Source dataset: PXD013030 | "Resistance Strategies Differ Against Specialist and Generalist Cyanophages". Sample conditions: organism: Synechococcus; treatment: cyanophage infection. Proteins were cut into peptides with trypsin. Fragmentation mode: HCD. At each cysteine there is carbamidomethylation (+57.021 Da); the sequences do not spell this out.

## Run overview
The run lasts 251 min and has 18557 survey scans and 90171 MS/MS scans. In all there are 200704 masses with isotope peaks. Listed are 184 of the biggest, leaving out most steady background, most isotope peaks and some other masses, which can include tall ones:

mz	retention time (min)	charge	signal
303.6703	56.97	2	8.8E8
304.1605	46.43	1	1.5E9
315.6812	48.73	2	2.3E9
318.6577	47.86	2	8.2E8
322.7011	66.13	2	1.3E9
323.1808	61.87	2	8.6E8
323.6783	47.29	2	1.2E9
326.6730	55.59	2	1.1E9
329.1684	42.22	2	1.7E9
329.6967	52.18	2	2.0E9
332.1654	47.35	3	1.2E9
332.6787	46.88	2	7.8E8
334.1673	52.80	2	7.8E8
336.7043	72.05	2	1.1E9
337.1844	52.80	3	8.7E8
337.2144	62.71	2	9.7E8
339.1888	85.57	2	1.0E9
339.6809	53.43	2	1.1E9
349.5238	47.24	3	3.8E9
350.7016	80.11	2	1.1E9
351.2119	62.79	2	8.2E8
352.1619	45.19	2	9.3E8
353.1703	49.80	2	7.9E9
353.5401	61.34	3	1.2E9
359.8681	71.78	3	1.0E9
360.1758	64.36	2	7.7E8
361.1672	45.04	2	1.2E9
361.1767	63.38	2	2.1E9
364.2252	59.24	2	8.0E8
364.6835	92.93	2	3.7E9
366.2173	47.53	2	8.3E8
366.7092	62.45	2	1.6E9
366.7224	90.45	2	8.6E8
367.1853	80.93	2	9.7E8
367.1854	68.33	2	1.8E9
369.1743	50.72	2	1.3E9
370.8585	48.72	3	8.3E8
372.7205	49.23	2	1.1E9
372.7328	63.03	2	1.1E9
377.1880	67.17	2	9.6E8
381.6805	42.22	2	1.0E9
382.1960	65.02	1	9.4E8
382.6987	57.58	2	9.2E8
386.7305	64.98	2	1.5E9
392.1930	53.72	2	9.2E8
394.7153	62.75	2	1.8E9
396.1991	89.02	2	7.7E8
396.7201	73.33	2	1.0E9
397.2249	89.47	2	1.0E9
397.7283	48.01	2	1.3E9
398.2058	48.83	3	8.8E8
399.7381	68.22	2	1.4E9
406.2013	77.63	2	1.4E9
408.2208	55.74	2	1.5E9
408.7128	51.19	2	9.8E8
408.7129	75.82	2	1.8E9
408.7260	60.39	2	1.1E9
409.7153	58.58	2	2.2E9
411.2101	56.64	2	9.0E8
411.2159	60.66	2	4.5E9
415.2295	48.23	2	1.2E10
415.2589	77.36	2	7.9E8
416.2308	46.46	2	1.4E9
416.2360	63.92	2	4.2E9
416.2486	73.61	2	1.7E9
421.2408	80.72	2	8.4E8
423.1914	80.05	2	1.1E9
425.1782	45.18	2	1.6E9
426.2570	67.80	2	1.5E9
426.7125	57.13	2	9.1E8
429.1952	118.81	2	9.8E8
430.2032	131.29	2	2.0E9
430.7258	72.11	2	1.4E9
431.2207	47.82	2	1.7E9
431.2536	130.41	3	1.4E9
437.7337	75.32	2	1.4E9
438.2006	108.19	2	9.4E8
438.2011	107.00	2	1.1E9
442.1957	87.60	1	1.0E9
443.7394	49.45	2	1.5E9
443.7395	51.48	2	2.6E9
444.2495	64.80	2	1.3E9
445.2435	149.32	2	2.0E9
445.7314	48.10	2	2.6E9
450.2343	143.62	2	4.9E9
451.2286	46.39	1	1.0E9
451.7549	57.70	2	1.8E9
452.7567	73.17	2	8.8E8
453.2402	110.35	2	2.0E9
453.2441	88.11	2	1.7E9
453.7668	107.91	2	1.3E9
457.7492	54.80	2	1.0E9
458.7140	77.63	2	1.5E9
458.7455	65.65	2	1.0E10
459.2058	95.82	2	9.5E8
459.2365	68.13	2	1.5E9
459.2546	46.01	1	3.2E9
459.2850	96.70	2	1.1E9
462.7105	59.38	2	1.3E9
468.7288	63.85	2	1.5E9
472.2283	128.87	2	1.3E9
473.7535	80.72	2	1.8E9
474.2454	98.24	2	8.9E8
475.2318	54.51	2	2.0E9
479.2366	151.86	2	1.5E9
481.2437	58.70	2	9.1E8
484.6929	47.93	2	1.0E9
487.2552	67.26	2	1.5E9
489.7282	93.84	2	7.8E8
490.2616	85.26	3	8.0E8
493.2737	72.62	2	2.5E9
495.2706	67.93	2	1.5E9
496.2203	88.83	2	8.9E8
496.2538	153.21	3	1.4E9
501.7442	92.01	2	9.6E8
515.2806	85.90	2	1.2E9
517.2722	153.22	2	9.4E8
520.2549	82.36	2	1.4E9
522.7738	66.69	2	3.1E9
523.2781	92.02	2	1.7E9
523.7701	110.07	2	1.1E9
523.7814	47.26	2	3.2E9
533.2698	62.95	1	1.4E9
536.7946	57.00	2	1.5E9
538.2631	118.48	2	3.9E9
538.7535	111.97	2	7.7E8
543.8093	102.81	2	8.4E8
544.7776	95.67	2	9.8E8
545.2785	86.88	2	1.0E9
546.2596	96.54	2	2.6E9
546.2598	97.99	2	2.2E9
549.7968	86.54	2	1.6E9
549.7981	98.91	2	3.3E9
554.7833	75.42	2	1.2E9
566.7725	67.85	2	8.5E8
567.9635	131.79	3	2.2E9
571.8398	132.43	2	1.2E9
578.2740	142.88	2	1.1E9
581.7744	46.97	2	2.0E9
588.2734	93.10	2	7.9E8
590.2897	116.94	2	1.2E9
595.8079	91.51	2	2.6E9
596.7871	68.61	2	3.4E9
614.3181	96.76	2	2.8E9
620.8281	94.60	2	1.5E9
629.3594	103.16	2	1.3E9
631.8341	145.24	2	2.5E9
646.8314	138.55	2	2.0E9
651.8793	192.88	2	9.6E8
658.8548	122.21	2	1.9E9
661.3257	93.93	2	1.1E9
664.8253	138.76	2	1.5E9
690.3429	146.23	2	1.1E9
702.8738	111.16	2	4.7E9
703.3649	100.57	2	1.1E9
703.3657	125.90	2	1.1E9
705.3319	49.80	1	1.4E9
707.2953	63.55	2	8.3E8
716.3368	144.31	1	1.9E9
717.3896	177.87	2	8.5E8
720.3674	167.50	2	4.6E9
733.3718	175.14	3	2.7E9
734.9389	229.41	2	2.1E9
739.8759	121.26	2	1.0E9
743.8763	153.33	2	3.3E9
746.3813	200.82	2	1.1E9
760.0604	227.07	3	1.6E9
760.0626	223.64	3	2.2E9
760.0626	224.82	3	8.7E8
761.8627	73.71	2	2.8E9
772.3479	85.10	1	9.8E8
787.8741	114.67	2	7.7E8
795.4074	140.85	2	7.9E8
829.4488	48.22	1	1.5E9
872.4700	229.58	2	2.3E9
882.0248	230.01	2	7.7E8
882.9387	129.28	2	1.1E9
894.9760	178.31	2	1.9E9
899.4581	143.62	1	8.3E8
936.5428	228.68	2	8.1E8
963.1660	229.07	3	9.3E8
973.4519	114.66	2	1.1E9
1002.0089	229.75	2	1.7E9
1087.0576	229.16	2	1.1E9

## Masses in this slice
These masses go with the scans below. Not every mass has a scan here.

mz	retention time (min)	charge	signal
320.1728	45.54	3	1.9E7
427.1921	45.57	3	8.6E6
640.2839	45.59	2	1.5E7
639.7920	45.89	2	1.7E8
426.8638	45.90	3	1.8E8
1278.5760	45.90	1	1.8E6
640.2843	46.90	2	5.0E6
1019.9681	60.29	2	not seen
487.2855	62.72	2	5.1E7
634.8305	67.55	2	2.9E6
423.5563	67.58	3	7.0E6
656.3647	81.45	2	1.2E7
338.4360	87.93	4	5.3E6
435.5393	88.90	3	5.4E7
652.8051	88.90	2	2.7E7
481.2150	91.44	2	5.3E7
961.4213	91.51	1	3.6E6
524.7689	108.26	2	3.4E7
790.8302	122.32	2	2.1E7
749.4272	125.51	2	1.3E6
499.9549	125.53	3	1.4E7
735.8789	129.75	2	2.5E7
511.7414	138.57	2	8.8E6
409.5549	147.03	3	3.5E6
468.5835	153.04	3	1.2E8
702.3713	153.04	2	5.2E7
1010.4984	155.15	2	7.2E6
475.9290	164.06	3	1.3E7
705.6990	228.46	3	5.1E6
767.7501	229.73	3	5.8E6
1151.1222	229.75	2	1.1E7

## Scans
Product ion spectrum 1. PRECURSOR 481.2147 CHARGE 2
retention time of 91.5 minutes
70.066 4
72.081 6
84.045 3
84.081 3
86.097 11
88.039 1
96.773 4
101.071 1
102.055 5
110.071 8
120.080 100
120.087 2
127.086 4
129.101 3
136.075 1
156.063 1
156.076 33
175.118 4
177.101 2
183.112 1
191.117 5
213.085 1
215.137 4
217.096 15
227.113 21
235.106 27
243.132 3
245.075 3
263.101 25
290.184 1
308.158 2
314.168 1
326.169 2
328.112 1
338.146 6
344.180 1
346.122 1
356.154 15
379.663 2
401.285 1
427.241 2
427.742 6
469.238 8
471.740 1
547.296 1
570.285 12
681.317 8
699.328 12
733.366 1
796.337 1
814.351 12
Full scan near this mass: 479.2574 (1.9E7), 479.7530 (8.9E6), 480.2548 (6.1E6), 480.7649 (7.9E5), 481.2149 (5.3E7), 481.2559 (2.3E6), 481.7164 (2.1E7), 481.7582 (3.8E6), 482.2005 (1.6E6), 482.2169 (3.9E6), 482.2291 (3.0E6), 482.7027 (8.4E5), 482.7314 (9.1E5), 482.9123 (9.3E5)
Peak labels:
| m/z | ion |
|---|---|
| 156.076 | y1 |
| 227.113 | y2 |
| 356.154 | y3 |
| 469.238 | y4 |
| 570.285 | y5 |
| 699.328 | y6 |
| 814.351 | y7 |
| 263.101 | b2 |
| 338.146 | y3-H2O |
| 681.317 | y6-H2O |
| 796.337 | y7-H2O |
| 235.106 | a2 |
| 215.137 | int. TI |
| 243.132 | int. IE |
| 245.075 | int. DE |
| 314.168 | int. IEA |
| 326.169 | int. ETI-H2O |
| 328.112 | int. DET-H2O |
| 344.180 | int. ETI |
| 346.122 | int. DET |
| 84.045 | immonium E-H2O |
| 86.097 | immonium L/I |
| 88.039 | immonium D |
| 102.055 | immonium E |
| 110.071 | immonium H |
| 120.080 | immonium F |
Candidate sequences:
1. FDETIEAH (confidence 0.99)

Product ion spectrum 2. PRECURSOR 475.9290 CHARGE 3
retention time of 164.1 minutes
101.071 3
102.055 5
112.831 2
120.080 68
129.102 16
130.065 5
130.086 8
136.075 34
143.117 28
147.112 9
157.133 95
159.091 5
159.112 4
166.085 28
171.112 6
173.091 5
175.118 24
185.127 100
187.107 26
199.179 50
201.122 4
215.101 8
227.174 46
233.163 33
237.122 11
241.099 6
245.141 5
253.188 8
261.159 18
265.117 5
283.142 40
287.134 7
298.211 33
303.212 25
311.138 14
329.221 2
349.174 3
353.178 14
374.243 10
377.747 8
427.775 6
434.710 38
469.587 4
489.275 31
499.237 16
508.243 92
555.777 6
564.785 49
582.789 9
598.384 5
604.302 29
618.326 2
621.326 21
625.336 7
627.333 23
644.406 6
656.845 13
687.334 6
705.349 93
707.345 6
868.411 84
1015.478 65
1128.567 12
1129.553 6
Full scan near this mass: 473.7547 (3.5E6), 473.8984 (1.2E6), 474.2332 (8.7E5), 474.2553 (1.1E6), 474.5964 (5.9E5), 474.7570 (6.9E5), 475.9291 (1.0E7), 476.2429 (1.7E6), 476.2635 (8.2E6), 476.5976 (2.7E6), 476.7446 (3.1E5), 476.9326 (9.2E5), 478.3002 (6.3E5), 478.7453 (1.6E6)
Peak labels:
| m/z | ion |
|---|---|
| 175.118 | y1 |
| 303.212 | y2 |
| 489.275 | y4 |
| 245.141 | y4 2+ |
| 604.302 | y5 |
| 705.349 | y6 |
| 353.178 | y6 2+ |
| 868.411 | y7 |
| 434.710 | y7 2+ |
| 1015.478 | y8 |
| 508.243 | y8 2+ |
| 1128.567 | y9 |
| 564.785 | y9 2+ |
| 621.326 | y10 2+ |
| 656.845 | y11 2+ |
| 185.127 | b2 |
| 298.211 | b3 |
| 687.334 | y6-H2O |
| 499.237 | y8-H2O 2+ |
| 555.777 | y9-H2O 2+ |
| 157.133 | a2 |
| 199.179 | int. LL-CO |
| 227.174 | int. LL |
| 233.163 | int. LF-CO |
| 237.122 | int. YT-CO |
| 261.159 | int. LF |
| 265.117 | int. YT |
| 283.142 | int. FY-CO |
| 311.138 | int. FY |
| 374.243 | int. LLF |
| 102.055 | immonium E |
| 120.080 | immonium F |
| 136.075 | immonium Y |
Candidate sequences:
1. LALLFYTDGEKR (confidence 0.99)

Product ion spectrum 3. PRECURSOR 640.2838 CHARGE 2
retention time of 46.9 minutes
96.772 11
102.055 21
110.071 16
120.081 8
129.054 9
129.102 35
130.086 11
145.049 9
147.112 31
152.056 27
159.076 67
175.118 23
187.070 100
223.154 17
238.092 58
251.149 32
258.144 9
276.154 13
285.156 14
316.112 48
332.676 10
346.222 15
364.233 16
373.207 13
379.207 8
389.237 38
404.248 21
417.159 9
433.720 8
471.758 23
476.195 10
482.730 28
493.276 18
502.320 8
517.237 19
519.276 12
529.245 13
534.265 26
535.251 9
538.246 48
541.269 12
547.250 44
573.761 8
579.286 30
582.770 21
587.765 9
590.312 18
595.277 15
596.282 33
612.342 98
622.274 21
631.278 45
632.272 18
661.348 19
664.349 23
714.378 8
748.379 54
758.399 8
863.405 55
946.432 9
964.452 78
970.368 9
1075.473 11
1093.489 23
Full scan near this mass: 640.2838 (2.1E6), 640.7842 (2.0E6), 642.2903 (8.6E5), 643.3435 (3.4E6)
Peak labels:
| m/z | ion |
|---|---|
| 147.112 | y1 |
| 276.154 | y2 |
| 404.248 | y3 |
| 519.276 | y4 |
| 590.312 | y5 |
| 748.379 | y7 |
| 863.405 | y8 |
| 964.452 | y9 |
| 482.730 | y9 2+ |
| 1093.489 | y10 |
| 547.250 | y10 2+ |
| 582.770 | y11 2+ |
| 187.070 | b2 |
| 316.112 | b3 |
| 417.159 | b4 |
| 129.102 | y1-H2O |
| 130.086 | y1-NH3 |
| 258.144 | y2-H2O |
| 538.246 | y10-H2O 2+ |
| 573.761 | y11-H2O 2+ |
| 159.076 | a2 |
| 631.278 | parent-H2O 2+ |
| 102.055 | immonium E |
Candidate sequences:
1. DAETN(deam)ASADKEK (confidence 0.98)

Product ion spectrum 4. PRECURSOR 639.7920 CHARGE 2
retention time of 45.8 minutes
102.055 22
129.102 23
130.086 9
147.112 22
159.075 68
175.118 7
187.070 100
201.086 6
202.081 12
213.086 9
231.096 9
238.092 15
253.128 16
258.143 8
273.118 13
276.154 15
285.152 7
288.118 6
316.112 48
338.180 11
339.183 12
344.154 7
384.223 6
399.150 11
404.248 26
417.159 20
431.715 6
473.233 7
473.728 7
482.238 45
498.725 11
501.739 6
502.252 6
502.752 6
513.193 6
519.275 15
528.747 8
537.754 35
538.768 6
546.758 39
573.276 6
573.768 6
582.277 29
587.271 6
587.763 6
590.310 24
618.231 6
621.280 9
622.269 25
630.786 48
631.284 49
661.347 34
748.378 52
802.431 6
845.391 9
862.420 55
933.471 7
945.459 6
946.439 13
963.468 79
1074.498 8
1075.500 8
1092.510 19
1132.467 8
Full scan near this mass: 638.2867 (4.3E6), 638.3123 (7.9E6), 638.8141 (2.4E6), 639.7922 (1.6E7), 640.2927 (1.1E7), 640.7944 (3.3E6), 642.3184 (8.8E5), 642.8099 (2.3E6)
Against scan 3, the neutral mass is about 0.98 Da lighter. The peaks in common include scan 3's b3, b4, y1, y2, y3, y4, y5 and y7. Moved by the same mass, divided by the ion's charge: scan 3's y8 to 862.420, y9 to 963.468, y9 2+ to 482.238, y10 to 1092.510, y10 2+ to 546.758.
Peak labels:
| m/z | ion |
|---|---|
| 147.112 | y1 |
| 276.154 | y2 |
| 404.248 | y3 |
| 519.275 | y4 |
| 590.310 | y5 |
| 748.378 | y7 |
| 862.420 | y8 |
| 431.715 | y8 2+ |
| 963.468 | y9 |
| 482.238 | y9 2+ |
| 1092.510 | y10 |
| 546.758 | y10 2+ |
| 582.277 | y11 2+ |
| 187.070 | b2 |
| 316.112 | b3 |
| 417.159 | b4 |
| 1132.467 | b11 |
| 129.102 | y1-H2O |
| 130.086 | y1-NH3 |
| 258.143 | y2-H2O |
| 502.252 | y4-NH3 |
| 845.391 | y8-NH3 |
| 945.459 | y9-H2O |
| 946.439 | y9-NH3 |
| 473.233 | y9-H2O 2+ |
| 473.728 | y9-NH3 2+ |
| 1074.498 | y10-H2O |
| 537.754 | y10-H2O 2+ |
| 573.276 | y11-H2O 2+ |
| 573.768 | y11-NH3 2+ |
| 399.150 | b4-H2O |
| 513.193 | b5-H2O |
| 159.075 | a2 |
| 288.118 | a3 |
| 630.786 | parent-H2O 2+ |
| 201.086 | int. AE |
| 213.086 | int. ET-H2O |
| 231.096 | int. ET |
| 273.118 | int. NAS |
| 344.154 | int. NASA |
| 102.055 | immonium E |
| 631.284 | parent-H2O 2+ isotope |
| 1075.500 | y10-H2O isotope |
Candidate sequences:
1. DAETNASADKEK (confidence 0.90)
2. DAETNSAADKEK (confidence 0.10)
These differ by one swap of neighbours.

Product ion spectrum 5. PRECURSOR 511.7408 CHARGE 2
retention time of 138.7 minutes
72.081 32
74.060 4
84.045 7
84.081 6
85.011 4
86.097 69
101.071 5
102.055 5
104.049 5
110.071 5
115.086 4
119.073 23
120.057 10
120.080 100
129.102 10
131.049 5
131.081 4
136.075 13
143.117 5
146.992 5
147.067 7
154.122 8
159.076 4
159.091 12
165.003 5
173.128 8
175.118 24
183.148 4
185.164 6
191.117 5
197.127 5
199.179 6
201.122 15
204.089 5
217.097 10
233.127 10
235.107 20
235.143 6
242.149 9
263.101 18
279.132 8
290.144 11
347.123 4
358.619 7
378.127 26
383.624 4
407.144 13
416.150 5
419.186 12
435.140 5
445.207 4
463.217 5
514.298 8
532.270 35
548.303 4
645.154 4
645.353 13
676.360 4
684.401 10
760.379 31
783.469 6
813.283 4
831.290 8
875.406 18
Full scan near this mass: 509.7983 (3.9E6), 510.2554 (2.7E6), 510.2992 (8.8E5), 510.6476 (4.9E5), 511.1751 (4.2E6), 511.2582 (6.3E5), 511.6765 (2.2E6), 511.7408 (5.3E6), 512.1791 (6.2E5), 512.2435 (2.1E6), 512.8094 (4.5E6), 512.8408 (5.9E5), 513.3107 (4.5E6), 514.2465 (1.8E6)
Peak labels:
| m/z | ion |
|---|---|
| 175.118 | y1 |
| 290.144 | y2 |
| 419.186 | y3 |
| 532.270 | y4 |
| 645.353 | y5 |
| 760.379 | y6 |
| 875.406 | y7 |
| 263.101 | b2 |
| 378.127 | b3 |
| 235.107 | a2 |
| 84.045 | immonium E-H2O |
| 86.097 | immonium L/I |
| 102.055 | immonium E |
| 120.080 | immonium F |
Candidate sequences:
1. FDDILEDR (confidence 0.99)

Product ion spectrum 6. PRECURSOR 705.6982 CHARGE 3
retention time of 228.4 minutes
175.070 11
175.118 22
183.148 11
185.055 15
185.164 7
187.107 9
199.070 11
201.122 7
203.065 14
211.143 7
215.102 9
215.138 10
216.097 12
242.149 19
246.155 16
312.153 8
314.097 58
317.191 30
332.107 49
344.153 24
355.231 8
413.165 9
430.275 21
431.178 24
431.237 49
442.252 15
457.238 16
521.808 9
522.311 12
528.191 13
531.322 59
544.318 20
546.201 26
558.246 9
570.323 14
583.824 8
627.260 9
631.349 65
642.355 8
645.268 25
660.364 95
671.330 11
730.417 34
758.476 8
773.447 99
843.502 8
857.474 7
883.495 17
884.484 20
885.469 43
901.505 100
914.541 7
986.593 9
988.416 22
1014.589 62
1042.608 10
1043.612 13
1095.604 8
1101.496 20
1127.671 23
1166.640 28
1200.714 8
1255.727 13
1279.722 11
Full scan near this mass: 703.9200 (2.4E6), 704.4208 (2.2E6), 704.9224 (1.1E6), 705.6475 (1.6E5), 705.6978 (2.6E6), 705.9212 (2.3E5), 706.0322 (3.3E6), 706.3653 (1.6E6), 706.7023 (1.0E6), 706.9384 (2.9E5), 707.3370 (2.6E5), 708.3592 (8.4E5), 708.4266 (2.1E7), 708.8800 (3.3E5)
Peak labels:
| m/z | ion |
|---|---|
| 175.118 | y1 |
| 246.155 | y2 |
| 317.191 | y3 |
| 430.275 | y4 |
| 531.322 | y5 |
| 660.364 | y6 |
| 773.447 | y7 |
| 901.505 | y8 |
| 1014.589 | y9 |
| 1127.671 | y10 |
| 1255.727 | y11 |
| 203.065 | b2 |
| 332.107 | b3 |
| 431.178 | b4 |
| 546.201 | b5 |
| 645.268 | b6 |
| 988.416 | b9 |
| 1101.496 | b10 |
| 642.355 | y6-H2O |
| 883.495 | y8-H2O |
| 884.484 | y8-NH3 |
| 442.252 | y8-H2O 2+ |
| 185.055 | b2-H2O |
| 314.097 | b3-H2O |
| 413.165 | b4-H2O |
| 528.191 | b5-H2O |
| 627.260 | b6-H2O |
| 175.070 | a2 |
| 187.107 | int. VS |
| 215.102 | int. VD |
| 215.138 | int. TL |
| 216.097 | int. SQ |
| 242.149 | int. QL |
| 344.153 | int. SQQ |
| 355.231 | int. QLL |
| 457.238 | int. SQQL |
Candidate sequences:
1. DSEVDVSQQLLQLETLAAR (confidence 0.99)

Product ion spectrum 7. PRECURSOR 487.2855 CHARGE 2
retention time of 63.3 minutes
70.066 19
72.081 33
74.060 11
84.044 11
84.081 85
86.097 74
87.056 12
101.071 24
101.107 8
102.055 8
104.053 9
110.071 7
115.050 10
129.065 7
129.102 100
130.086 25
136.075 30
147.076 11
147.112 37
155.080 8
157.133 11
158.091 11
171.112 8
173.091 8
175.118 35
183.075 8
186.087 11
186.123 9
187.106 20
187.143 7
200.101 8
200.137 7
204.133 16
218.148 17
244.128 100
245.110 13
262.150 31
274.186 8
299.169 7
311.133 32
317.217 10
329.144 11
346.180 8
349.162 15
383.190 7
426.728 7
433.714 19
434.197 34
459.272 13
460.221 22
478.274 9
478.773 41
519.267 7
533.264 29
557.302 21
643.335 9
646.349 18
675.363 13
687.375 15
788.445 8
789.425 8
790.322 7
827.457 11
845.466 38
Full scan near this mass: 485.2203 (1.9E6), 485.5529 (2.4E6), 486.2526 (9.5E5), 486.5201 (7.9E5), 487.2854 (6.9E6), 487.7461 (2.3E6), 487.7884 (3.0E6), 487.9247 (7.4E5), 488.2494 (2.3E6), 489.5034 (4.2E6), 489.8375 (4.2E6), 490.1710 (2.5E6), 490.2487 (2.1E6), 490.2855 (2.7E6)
Peak labels:
| m/z | ion |
|---|---|
| 147.112 | y1 |
| 218.148 | y2 |
| 675.363 | y6 |
| 788.445 | y7 |
| 845.466 | y8 |
| 186.123 | b2 |
| 643.335 | b6 |
| 827.457 | b8 |
| 129.102 | y1-H2O |
| 130.086 | y1-NH3 |
| 200.137 | y2-H2O |
| 101.107 | a1 |
| 478.274 | parent-H2O 2+ |
| 478.773 | parent-NH3 2+ |
| 84.044 | immonium E-H2O |
| 84.081 | immonium K-NH3 |
| 86.097 | immonium L/I |
| 101.071 | immonium Q |
| 102.055 | immonium E |
Candidate sequences:
1. KGLSQEIAK (confidence 0.99)

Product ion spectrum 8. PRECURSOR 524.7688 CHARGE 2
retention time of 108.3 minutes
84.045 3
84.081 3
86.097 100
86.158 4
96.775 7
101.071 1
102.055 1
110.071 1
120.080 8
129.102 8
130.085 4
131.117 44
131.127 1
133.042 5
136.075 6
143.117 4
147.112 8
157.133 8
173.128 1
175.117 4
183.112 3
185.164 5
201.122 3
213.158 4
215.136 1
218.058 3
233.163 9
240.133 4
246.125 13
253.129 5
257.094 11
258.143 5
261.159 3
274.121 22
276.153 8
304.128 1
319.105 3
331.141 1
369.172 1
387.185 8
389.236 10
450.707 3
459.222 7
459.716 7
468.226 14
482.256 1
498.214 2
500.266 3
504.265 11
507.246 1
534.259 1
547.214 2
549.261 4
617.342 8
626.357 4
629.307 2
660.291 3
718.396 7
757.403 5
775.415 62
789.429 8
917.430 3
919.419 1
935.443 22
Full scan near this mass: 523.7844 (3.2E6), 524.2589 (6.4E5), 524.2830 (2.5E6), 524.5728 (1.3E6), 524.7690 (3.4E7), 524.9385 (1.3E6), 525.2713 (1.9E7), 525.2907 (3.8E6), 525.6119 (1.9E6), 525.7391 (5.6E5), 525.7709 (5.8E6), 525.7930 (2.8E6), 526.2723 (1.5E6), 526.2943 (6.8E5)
Peak labels:
| m/z | ion |
|---|---|
| 147.112 | y1 |
| 276.153 | y2 |
| 389.236 | y3 |
| 504.265 | y4 |
| 617.342 | y5 |
| 718.396 | y6 |
| 775.415 | y7 |
| 935.443 | y8 |
| 468.226 | y8 2+ |
| 274.121 | b2 |
| 331.141 | b3 |
| 660.291 | b6 |
| 129.102 | y1-H2O |
| 130.085 | y1-NH3 |
| 258.143 | y2-H2O |
| 757.403 | y7-H2O |
| 917.430 | y8-H2O |
| 459.222 | y8-H2O 2+ |
| 459.716 | y8-NH3 2+ |
| 246.125 | a2 |
| 215.136 | int. TI |
| 218.058 | int. CG |
| 319.105 | int. CGT |
| 387.185 | int. GTID |
| 84.045 | immonium E-H2O |
| 84.081 | immonium K-NH3 |
| 86.097 | immonium L/I |
| 102.055 | immonium E |
| 133.042 | immonium C(cam) |
Candidate sequences:
1. LCGTIDIEK (confidence 0.99)

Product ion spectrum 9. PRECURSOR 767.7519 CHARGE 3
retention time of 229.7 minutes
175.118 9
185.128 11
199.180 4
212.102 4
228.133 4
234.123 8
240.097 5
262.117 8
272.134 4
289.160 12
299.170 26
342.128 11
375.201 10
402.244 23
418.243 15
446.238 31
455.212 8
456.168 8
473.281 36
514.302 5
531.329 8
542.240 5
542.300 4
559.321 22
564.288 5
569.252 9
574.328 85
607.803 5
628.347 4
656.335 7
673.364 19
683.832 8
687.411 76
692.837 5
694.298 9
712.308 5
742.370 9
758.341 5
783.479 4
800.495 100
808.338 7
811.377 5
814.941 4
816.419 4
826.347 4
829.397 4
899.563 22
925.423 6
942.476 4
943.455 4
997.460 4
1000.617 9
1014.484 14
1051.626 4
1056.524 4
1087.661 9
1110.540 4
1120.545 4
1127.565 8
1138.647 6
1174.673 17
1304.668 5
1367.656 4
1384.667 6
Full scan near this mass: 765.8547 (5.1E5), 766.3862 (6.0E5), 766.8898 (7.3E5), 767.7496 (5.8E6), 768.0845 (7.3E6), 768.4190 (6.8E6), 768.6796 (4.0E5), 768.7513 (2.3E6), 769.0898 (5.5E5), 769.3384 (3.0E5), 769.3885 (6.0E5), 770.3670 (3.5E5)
Peak labels:
| m/z | ion |
|---|---|
| 175.118 | y1 |
| 289.160 | y2 |
| 402.244 | y3 |
| 473.281 | y4 |
| 574.328 | y5 |
| 687.411 | y6 |
| 800.495 | y7 |
| 899.563 | y8 |
| 1000.617 | y9 |
| 1174.673 | y11 |
| 814.941 | y15 2+ |
| 185.128 | b2 |
| 299.170 | b3 |
| 446.238 | b4 |
| 559.321 | b5 |
| 673.364 | b6 |
| 1014.484 | b9 |
| 1127.565 | b10 |
| 272.134 | y2-NH3 |
| 542.300 | b5-NH3 |
| 656.335 | b6-NH3 |
| 997.460 | b9-NH3 |
| 1110.540 | b10-NH3 |
| 1384.667 | b13-H2O |
| 418.243 | a4 |
| 531.329 | a5 |
| 212.102 | int. NP |
| 228.133 | int. LN |
| 234.123 | int. NF-CO |
| 262.117 | int. NF |
| 342.128 | int. PDE |
| 375.201 | int. LNF |
| 455.212 | int. PDEI |
| 456.168 | int. NPDE |
| 542.240 | int. PDEIS |
Candidate sequences:
1. ALNFINPDEISSTVLLTALNR (confidence 0.99)

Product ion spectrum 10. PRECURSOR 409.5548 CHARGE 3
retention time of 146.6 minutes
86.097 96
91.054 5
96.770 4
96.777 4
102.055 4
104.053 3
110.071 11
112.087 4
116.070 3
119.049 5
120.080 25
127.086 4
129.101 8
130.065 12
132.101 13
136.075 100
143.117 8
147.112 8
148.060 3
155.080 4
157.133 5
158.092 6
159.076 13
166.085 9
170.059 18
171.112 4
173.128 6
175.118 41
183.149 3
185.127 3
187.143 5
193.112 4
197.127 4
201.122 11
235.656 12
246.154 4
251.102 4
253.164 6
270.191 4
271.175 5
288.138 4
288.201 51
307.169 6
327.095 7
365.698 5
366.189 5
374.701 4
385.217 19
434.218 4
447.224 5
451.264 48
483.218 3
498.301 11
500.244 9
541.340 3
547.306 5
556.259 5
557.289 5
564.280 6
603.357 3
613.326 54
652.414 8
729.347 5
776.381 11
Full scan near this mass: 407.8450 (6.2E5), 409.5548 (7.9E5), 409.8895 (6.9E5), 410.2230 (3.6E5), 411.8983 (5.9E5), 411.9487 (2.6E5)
Peak labels:
| m/z | ion |
|---|---|
| 175.118 | y1 |
| 288.201 | y2 |
| 451.264 | y3 |
| 729.347 | y5 |
| 557.289 | y8 2+ |
| 270.191 | b2 |
| 385.217 | b3 |
| 193.112 | b3 2+ |
| 498.301 | b4 |
| 613.326 | b5 |
| 307.169 | b5 2+ |
| 158.092 | y1-NH3 |
| 271.175 | y2-NH3 |
| 253.164 | b2-NH3 |
| 127.086 | b2-NH3 2+ |
| 500.244 | int. RDLD |
| 86.097 | immonium L/I |
| 112.087 | immonium R-NH3 |
| 136.075 | immonium Y |
Candidate sequences:
1. IRDLDYYLR (confidence 0.85)
2. LRDLDYYLR (confidence 0.15)
These differ only by I and L, which have the same mass.

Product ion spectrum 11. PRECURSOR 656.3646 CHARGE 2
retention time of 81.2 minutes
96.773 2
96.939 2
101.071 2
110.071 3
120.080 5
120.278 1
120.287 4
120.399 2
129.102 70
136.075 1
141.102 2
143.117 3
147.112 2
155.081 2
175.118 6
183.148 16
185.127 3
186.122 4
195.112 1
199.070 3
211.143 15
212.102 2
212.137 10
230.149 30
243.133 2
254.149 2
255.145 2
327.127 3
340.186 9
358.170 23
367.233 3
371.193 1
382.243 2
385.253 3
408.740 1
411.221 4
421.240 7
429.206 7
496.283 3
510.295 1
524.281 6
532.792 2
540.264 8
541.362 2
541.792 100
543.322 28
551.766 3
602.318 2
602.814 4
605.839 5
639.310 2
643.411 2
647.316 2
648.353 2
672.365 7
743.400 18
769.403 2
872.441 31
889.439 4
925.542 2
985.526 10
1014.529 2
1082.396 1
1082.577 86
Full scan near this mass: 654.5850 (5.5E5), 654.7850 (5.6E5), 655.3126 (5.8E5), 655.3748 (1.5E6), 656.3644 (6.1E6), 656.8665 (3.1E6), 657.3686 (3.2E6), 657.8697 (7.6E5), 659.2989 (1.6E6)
Peak labels:
| m/z | ion |
|---|---|
| 175.118 | y1 |
| 543.322 | y5 |
| 672.365 | y6 |
| 743.400 | y7 |
| 872.441 | y8 |
| 985.526 | y9 |
| 1082.577 | y10 |
| 541.792 | y10 2+ |
| 605.839 | y11 2+ |
| 230.149 | b2 |
| 769.403 | b7 |
| 532.792 | y10-H2O 2+ |
| 212.137 | b2-H2O |
| 155.081 | int. PG |
| 183.148 | int. PL-CO |
| 211.143 | int. PL |
| 243.133 | int. LE |
| 340.186 | int. PLE |
| 411.221 | int. PLEA |
| 540.264 | int. PLEAE |
Candidate sequences:
1. TKPLEAEPGTIR (confidence 0.99)

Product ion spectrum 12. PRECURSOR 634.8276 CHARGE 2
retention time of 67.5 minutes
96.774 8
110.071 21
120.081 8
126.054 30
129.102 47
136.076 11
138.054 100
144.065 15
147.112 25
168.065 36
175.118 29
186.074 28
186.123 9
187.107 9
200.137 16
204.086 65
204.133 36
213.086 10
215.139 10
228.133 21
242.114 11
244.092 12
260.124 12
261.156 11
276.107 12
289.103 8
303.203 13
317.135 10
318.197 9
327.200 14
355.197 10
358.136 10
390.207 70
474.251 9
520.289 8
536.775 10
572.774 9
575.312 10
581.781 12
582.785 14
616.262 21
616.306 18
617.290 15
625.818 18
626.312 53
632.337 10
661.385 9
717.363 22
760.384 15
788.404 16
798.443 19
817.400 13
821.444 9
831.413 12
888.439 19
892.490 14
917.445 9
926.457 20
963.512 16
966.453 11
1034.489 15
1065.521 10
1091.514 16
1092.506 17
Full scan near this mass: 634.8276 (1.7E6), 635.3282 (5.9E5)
Peak labels:
| m/z | ion |
|---|---|
| 147.112 | y1 |
| 204.133 | y2 |
| 303.203 | y3 |
| 661.385 | y7 |
| 798.443 | y8 |
| 520.289 | y10 2+ |
| 358.136 | b4 |
| 966.453 | b10 |
| 1065.521 | b11 |
| 129.102 | y1-H2O |
| 186.123 | y2-H2O |
| 187.107 | y2-NH3 |
| 625.818 | parent-H2O 2+ |
| 626.312 | parent-NH3 2+ |
| 242.114 | int. TGT-H2O |
| 260.124 | int. TGT |
| 110.071 | immonium H |
Candidate sequences:
1. GGDQLHTGTVVGK (confidence 0.90)

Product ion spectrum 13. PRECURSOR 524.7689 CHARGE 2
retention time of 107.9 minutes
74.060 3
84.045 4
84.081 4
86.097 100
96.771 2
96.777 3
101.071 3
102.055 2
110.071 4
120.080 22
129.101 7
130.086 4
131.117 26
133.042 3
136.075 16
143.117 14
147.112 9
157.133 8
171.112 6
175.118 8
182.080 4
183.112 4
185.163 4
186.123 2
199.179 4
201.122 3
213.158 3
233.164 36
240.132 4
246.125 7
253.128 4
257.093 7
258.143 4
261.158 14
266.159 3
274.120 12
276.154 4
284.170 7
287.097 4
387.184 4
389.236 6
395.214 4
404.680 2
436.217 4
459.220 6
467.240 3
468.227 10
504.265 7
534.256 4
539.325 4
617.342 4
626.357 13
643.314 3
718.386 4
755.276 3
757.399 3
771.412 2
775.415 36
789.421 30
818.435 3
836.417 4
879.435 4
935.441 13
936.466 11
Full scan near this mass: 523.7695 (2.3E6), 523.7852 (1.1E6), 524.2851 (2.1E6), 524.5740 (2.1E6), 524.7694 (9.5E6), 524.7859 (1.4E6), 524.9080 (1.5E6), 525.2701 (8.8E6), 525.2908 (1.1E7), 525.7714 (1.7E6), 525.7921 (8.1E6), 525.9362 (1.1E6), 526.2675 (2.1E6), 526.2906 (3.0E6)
The same precursor as scan 8 and at about the same time. Shared peaks include that scan's y2, y3, y4, y5, y6, y7, y8 and y8 2+.
Peak labels:
| m/z | ion |
|---|---|
| 147.112 | y1 |
| 276.154 | y2 |
| 389.236 | y3 |
| 504.265 | y4 |
| 617.342 | y5 |
| 718.386 | y6 |
| 775.415 | y7 |
| 935.441 | y8 |
| 468.227 | y8 2+ |
| 274.120 | b2 |
| 129.101 | y1-H2O |
| 130.086 | y1-NH3 |
| 258.143 | y2-H2O |
| 757.399 | y7-H2O |
| 459.220 | y8-H2O 2+ |
| 246.125 | a2 |
| 387.184 | int. GTID |
| 74.060 | immonium T |
| 84.045 | immonium E-H2O |
| 84.081 | immonium K-NH3 |
| 86.097 | immonium L/I |
| 102.055 | immonium E |
| 133.042 | immonium C(cam) |
Candidate sequences:
1. LCGTIDIEK (confidence 0.99)

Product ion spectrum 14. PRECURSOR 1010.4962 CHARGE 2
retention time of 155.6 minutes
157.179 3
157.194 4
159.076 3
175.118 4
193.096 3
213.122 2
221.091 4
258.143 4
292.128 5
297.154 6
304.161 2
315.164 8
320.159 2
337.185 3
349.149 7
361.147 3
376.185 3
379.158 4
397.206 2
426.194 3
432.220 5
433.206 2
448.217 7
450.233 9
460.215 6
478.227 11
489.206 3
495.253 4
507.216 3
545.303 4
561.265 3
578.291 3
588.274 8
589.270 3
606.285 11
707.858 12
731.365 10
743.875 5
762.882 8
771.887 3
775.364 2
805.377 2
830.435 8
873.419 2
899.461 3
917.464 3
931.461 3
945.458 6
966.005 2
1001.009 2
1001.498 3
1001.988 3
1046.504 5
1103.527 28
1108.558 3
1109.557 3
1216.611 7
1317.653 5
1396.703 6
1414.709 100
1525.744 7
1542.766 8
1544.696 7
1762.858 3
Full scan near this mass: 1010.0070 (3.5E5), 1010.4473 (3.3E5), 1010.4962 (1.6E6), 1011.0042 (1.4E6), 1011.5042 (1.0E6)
Peak labels: none
Candidate sequences: no peptide assigned

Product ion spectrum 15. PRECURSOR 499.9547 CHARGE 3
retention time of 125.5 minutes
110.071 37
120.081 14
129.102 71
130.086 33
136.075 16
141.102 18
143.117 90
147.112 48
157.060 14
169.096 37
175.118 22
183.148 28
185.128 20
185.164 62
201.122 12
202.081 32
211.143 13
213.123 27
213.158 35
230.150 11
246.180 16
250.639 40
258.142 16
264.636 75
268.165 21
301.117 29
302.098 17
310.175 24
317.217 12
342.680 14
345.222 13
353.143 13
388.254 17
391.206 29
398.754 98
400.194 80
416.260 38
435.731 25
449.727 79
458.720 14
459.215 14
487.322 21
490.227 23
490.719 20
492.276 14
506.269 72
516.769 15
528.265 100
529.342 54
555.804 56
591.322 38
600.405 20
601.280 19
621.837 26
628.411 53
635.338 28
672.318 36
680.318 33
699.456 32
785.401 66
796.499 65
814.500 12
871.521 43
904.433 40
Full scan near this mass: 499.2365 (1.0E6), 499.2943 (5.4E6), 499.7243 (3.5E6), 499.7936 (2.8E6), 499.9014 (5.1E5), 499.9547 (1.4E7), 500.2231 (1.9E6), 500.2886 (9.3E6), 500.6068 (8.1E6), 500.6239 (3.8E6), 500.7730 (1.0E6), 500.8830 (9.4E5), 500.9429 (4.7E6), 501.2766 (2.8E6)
Peak labels:
| m/z | ion |
|---|---|
| 147.112 | y1 |
| 246.180 | y2 |
| 317.217 | y3 |
| 388.254 | y4 |
| 487.322 | y5 |
| 600.405 | y6 |
| 814.500 | y8 |
| 871.521 | y9 |
| 391.206 | b3 |
| 528.265 | b4 |
| 264.636 | b4 2+ |
| 342.680 | b6 2+ |
| 400.194 | b7 2+ |
| 449.727 | b8 2+ |
| 506.269 | b9 2+ |
| 555.804 | b10 2+ |
| 591.322 | b11 2+ |
| 129.102 | y1-H2O |
| 130.086 | y1-NH3 |
| 185.164 | int. VI-CO |
| 213.158 | int. VI |
| 110.071 | immonium H |
| 136.075 | immonium Y |
Candidate sequences:
1. RYAHVGDVIVAAVK (confidence 0.99)

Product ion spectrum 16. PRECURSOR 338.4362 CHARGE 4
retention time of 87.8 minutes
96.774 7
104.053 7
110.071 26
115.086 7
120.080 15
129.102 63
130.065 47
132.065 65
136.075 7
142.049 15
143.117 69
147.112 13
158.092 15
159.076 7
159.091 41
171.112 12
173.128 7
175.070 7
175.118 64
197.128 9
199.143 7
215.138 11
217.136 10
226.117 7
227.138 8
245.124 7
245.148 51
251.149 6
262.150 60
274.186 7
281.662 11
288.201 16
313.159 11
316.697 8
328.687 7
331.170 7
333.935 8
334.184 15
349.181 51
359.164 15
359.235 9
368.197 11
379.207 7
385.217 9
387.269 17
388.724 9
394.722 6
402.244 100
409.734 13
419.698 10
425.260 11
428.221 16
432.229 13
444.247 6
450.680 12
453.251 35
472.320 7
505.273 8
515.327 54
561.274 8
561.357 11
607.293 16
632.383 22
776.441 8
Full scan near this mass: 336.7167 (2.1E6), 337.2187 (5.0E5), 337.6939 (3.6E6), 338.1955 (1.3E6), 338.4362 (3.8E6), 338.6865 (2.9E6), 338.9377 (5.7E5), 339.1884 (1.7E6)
Peak labels:
| m/z | ion |
|---|---|
| 175.118 | y1 |
| 262.150 | y2 |
| 349.181 | y3 |
| 171.112 | b2 |
| 632.383 | b6 |
| 316.697 | b6 2+ |
| 409.734 | b7 2+ |
| 453.251 | b8 2+ |
| 158.092 | y1-NH3 |
| 245.124 | y2-NH3 |
| 331.170 | y3-H2O |
| 428.221 | y4-H2O |
| 419.698 | y7-H2O 2+ |
| 444.247 | b8-H2O 2+ |
| 143.117 | a2 |
| 333.935 | parent-H2O 4+ |
| 334.184 | int. PVH |
| 607.293 | int. PVHWS |
| 110.071 | immonium H |
| 159.091 | immonium W |
Candidate sequences:
1. GLKPVHWSPSSR (confidence 0.95)

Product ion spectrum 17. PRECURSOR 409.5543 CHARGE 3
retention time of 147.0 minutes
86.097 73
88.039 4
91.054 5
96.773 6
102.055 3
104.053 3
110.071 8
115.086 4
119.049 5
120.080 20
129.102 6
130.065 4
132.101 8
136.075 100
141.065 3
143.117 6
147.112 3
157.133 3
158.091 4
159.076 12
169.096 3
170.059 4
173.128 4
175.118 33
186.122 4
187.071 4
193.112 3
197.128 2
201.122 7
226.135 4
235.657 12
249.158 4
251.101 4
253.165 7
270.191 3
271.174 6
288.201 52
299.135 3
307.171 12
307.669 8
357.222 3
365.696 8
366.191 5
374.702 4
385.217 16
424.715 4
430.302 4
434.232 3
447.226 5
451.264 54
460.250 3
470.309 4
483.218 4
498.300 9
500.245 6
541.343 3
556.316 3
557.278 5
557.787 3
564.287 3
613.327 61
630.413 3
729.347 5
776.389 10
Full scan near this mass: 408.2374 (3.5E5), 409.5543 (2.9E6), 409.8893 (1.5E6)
Same precursor as scan 10 and at about the same time. Shared peaks include scan 10's b3, b3 2+, b4, b5, y1, y2, y3 and y5.
Peak labels:
| m/z | ion |
|---|---|
| 175.118 | y1 |
| 288.201 | y2 |
| 451.264 | y3 |
| 226.135 | y3 2+ |
| 307.669 | y4 2+ |
| 729.347 | y5 |
| 270.191 | b2 |
| 385.217 | b3 |
| 193.112 | b3 2+ |
| 498.300 | b4 |
| 613.327 | b5 |
| 776.389 | b6 |
| 158.091 | y1-NH3 |
| 271.174 | y2-NH3 |
| 253.165 | b2-NH3 |
| 357.222 | a3 |
| 470.309 | a4 |
| 500.245 | int. RDLD |
| 86.097 | immonium L/I |
| 88.039 | immonium D |
| 136.075 | immonium Y |
Candidate sequences:
1. IRDLDYYLR (confidence 0.85)
2. LRDLDYYLR (confidence 0.15)
These differ only by I and L, which have the same mass.

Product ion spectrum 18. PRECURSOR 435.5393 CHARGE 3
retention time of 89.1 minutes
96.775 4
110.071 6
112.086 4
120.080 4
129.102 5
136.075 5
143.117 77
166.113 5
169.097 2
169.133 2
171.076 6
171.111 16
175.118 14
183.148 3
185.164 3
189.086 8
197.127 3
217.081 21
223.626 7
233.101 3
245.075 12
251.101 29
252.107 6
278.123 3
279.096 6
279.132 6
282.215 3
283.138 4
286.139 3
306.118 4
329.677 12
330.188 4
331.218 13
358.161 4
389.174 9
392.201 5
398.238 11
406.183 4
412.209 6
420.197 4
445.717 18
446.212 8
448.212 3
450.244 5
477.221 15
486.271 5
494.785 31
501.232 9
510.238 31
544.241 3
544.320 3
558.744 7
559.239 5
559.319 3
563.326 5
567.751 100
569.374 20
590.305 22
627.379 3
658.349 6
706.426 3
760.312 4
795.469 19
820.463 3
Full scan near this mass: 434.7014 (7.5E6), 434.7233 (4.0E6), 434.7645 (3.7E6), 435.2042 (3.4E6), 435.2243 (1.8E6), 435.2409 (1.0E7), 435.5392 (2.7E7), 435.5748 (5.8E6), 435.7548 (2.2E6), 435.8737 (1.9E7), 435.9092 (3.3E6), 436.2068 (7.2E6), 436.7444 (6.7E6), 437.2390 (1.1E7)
Peak labels:
| m/z | ion |
|---|---|
| 175.118 | y1 |
| 331.218 | y2 |
| 166.113 | y2 2+ |
| 223.626 | y3 2+ |
| 389.174 | y6 2+ |
| 445.717 | y7 2+ |
| 510.238 | y8 2+ |
| 567.751 | y9 2+ |
| 171.111 | b2 |
| 286.139 | b3 |
| 544.241 | y4-NH3 |
| 760.312 | y6-NH3 |
| 501.232 | y8-H2O 2+ |
| 558.744 | y9-H2O 2+ |
| 559.239 | y9-NH3 2+ |
| 143.117 | a2 |
| 189.086 | int. SE-CO |
| 217.081 | int. SE |
| 245.075 | int. DE |
| 358.161 | int. LDE |
| 112.086 | immonium R-NH3 |
Candidate sequences:
1. GLDELSEDDRR (confidence 0.99)

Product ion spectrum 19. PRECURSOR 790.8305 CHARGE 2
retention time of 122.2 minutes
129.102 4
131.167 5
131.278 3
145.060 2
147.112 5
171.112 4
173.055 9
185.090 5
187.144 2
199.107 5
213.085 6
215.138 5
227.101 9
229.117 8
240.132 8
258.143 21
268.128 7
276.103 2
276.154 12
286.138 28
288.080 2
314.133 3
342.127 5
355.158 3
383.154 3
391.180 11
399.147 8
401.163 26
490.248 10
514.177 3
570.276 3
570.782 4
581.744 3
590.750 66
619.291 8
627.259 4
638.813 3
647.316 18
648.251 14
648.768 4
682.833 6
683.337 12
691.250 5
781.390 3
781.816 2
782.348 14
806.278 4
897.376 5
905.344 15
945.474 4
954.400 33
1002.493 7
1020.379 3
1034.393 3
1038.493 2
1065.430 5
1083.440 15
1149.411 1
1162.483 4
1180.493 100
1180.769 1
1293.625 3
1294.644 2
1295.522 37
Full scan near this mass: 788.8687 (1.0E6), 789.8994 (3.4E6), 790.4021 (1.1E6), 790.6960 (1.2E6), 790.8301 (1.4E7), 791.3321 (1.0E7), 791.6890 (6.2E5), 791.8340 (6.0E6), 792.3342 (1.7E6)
Peak labels:
| m/z | ion |
|---|---|
| 147.112 | y1 |
| 276.154 | y2 |
| 391.180 | y3 |
| 490.248 | y4 |
| 619.291 | y5 |
| 782.348 | y6 |
| 897.376 | y7 |
| 954.400 | y8 |
| 1083.440 | y9 |
| 1180.493 | y10 |
| 590.750 | y10 2+ |
| 1295.522 | y11 |
| 173.055 | b2 |
| 286.138 | b3 |
| 401.163 | b4 |
| 627.259 | b6 |
| 129.102 | y1-H2O |
| 1065.430 | y9-H2O |
| 1162.483 | y10-H2O |
| 581.744 | y10-H2O 2+ |
| 268.128 | b3-H2O |
| 383.154 | b4-H2O |
| 145.060 | a2 |
| 258.143 | a3 |
| 781.816 | parent-H2O 2+ |
| 171.112 | int. GI |
| 185.090 | int. DP-CO |
| 199.107 | int. PE-CO |
| 213.085 | int. DP |
| 227.101 | int. PE |
| 229.117 | int. ID |
| 342.127 | int. DPE |
| 399.147 | int. DPEG |
| 691.250 | int. PEGDYE |
Candidate sequences:
1. DGIDPEGDYEVDEK (confidence 0.99)

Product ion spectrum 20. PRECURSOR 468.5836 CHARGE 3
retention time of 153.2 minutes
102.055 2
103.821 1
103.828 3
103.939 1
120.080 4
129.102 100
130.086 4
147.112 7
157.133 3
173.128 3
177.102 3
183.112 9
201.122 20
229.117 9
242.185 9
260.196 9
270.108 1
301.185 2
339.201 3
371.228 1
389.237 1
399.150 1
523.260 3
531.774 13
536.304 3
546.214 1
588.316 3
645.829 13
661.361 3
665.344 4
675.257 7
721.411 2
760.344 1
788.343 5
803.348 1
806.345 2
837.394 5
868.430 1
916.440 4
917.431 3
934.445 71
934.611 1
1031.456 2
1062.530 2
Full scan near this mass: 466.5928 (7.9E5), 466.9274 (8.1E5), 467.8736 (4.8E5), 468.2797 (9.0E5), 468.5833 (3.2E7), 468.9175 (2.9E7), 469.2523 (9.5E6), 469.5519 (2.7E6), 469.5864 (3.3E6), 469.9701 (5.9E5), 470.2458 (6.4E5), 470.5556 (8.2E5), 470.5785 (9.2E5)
Peak labels:
| m/z | ion |
|---|---|
| 147.112 | y1 |
| 260.196 | y2 |
| 389.237 | y3 |
| 536.304 | y4 |
| 665.344 | y5 |
| 837.394 | y7 |
| 934.445 | y8 |
| 531.774 | y9 2+ |
| 588.316 | y10 2+ |
| 645.829 | y11 2+ |
| 229.117 | b2 |
| 868.430 | b8 |
| 129.102 | y1-H2O |
| 130.086 | y1-NH3 |
| 242.185 | y2-H2O |
| 371.228 | y3-H2O |
| 916.440 | y8-H2O |
| 523.260 | y9-NH3 2+ |
| 201.122 | a2 |
| 270.108 | int. PGD |
| 399.150 | int. PGDE |
| 546.214 | int. PGDEF |
| 675.257 | int. PGDEFE |
| 102.055 | immonium E |
| 120.080 | immonium F |
Candidate sequences:
1. LDLKPGDEFEIK (confidence 0.99)

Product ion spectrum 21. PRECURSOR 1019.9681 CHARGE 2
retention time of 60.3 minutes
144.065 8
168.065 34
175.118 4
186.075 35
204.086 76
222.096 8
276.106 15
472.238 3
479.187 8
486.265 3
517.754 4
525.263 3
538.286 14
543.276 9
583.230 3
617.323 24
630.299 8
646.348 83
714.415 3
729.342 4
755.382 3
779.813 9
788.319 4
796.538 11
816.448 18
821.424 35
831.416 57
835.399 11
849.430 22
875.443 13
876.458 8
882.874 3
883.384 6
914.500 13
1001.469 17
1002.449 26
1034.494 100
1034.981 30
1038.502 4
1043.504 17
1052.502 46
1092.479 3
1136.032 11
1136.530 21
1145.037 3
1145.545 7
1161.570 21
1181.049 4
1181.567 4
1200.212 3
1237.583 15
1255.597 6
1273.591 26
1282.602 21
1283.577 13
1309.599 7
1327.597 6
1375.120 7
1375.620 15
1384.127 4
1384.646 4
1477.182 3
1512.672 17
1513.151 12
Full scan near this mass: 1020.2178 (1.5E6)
Peak labels: none
Candidate sequences: none found

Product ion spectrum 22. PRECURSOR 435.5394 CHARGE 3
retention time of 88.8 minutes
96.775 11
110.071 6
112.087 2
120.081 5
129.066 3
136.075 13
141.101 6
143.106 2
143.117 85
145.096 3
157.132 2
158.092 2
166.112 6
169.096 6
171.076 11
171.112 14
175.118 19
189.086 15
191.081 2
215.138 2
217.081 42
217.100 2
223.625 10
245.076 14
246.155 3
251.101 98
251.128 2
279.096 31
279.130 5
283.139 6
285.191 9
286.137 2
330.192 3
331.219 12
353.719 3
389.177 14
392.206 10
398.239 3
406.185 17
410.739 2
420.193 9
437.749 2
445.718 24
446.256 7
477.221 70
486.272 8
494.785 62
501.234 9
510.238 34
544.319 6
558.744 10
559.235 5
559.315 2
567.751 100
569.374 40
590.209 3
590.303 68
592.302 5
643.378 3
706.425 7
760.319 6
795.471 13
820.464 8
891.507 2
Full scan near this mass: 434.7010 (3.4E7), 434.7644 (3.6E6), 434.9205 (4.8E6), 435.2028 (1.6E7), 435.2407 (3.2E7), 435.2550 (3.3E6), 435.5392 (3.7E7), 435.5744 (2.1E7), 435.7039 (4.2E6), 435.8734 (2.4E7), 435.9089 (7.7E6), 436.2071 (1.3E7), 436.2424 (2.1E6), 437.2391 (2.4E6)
The same precursor as scan 18 and at about the same time. Recurring here: that scan's y1, y2, y2 2+, y3 2+, y6 2+, y7 2+, y8 2+ and y9 2+.
Peak labels:
| m/z | ion |
|---|---|
| 175.118 | y1 |
| 331.219 | y2 |
| 166.112 | y2 2+ |
| 223.625 | y3 2+ |
| 389.177 | y6 2+ |
| 445.718 | y7 2+ |
| 510.238 | y8 2+ |
| 567.751 | y9 2+ |
| 171.112 | b2 |
| 286.137 | b3 |
| 158.092 | y1-NH3 |
| 760.319 | y6-NH3 |
| 501.234 | y8-H2O 2+ |
| 558.744 | y9-H2O 2+ |
| 559.235 | y9-NH3 2+ |
| 143.117 | a2 |
| 112.087 | immonium R-NH3 |
Candidate sequences:
1. GLDELSEDDRR (confidence 0.99)

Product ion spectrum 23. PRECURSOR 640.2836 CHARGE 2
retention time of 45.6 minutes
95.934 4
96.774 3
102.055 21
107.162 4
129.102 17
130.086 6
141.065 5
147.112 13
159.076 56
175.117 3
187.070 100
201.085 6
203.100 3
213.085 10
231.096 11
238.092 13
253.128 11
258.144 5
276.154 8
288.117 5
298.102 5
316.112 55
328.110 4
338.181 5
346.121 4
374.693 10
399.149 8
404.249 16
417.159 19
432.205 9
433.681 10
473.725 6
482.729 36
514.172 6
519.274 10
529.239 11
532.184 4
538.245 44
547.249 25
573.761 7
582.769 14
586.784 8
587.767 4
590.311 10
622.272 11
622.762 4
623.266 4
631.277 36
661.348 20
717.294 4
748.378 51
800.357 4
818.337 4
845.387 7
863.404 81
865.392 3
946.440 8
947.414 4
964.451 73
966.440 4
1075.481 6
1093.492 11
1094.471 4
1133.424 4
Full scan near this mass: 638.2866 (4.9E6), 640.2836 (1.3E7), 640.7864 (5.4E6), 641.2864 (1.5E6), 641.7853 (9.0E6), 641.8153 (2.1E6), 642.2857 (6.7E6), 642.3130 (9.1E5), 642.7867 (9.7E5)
Same precursor as scan 3. The peaks in common include scan 3's y5, y7, y8, y9, y9 2+, y10, y10 2+ and y11 2+.
Peak labels:
| m/z | ion |
|---|---|
| 147.112 | y1 |
| 276.154 | y2 |
| 404.249 | y3 |
| 519.274 | y4 |
| 590.311 | y5 |
| 748.378 | y7 |
| 374.693 | y7 2+ |
| 863.404 | y8 |
| 432.205 | y8 2+ |
| 964.451 | y9 |
| 482.729 | y9 2+ |
| 1093.492 | y10 |
| 547.249 | y10 2+ |
| 582.769 | y11 2+ |
| 187.070 | b2 |
| 316.112 | b3 |
| 417.159 | b4 |
| 532.184 | b5 |
| 129.102 | y1-H2O |
| 130.086 | y1-NH3 |
| 258.144 | y2-H2O |
| 845.387 | y8-H2O |
| 946.440 | y9-H2O |
| 473.725 | y9-H2O 2+ |
| 1075.481 | y10-H2O |
| 538.245 | y10-H2O 2+ |
| 573.761 | y11-H2O 2+ |
| 298.102 | b3-H2O |
| 399.149 | b4-H2O |
| 514.172 | b5-H2O |
| 159.076 | a2 |
| 288.117 | a3 |
| 631.277 | parent-H2O 2+ |
| 201.085 | int. AE |
| 203.100 | int. ET-CO |
| 213.085 | int. ET-H2O |
| 231.096 | int. ET |
| 328.110 | int. ETN(deam)-H2O |
| 346.121 | int. ETN(deam) |
| 102.055 | immonium E |
Candidate sequences:
1. DAETN(deam)ASADKEK (confidence 0.95)

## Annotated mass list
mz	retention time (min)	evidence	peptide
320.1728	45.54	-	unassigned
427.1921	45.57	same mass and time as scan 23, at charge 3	DAETN(deam)ASADKEK
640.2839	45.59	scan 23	DAETN(deam)ASADKEK
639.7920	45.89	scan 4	DAETNASADKEK
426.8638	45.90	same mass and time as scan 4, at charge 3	DAETNASADKEK
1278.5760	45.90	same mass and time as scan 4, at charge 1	DAETNASADKEK
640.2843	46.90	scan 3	DAETN(deam)ASADKEK
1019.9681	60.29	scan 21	unassigned
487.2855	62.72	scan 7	KGLSQEIAK
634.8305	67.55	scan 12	GGDQLHTGTVVGK
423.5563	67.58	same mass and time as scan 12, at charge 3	GGDQLHTGTVVGK
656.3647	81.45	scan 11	TKPLEAEPGTIR
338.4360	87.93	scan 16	GLKPVHWSPSSR
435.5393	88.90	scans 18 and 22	GLDELSEDDRR
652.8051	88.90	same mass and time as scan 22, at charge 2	GLDELSEDDRR
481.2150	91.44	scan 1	FDETIEAH
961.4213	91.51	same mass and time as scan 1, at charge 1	FDETIEAH
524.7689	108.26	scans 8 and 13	LCGTIDIEK
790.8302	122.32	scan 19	DGIDPEGDYEVDEK
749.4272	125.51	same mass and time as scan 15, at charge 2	RYAHVGDVIVAAVK
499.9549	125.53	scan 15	RYAHVGDVIVAAVK
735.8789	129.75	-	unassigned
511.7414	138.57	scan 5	FDDILEDR
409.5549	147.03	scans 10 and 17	IRDLDYYLR
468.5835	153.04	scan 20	LDLKPGDEFEIK
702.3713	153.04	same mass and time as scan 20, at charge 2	LDLKPGDEFEIK
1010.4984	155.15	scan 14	unassigned
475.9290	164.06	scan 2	LALLFYTDGEKR
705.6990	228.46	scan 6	DSEVDVSQQLLQLETLAAR
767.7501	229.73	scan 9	ALNFINPDEISSTVLLTALNR
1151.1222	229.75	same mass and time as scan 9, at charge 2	ALNFINPDEISSTVLLTALNR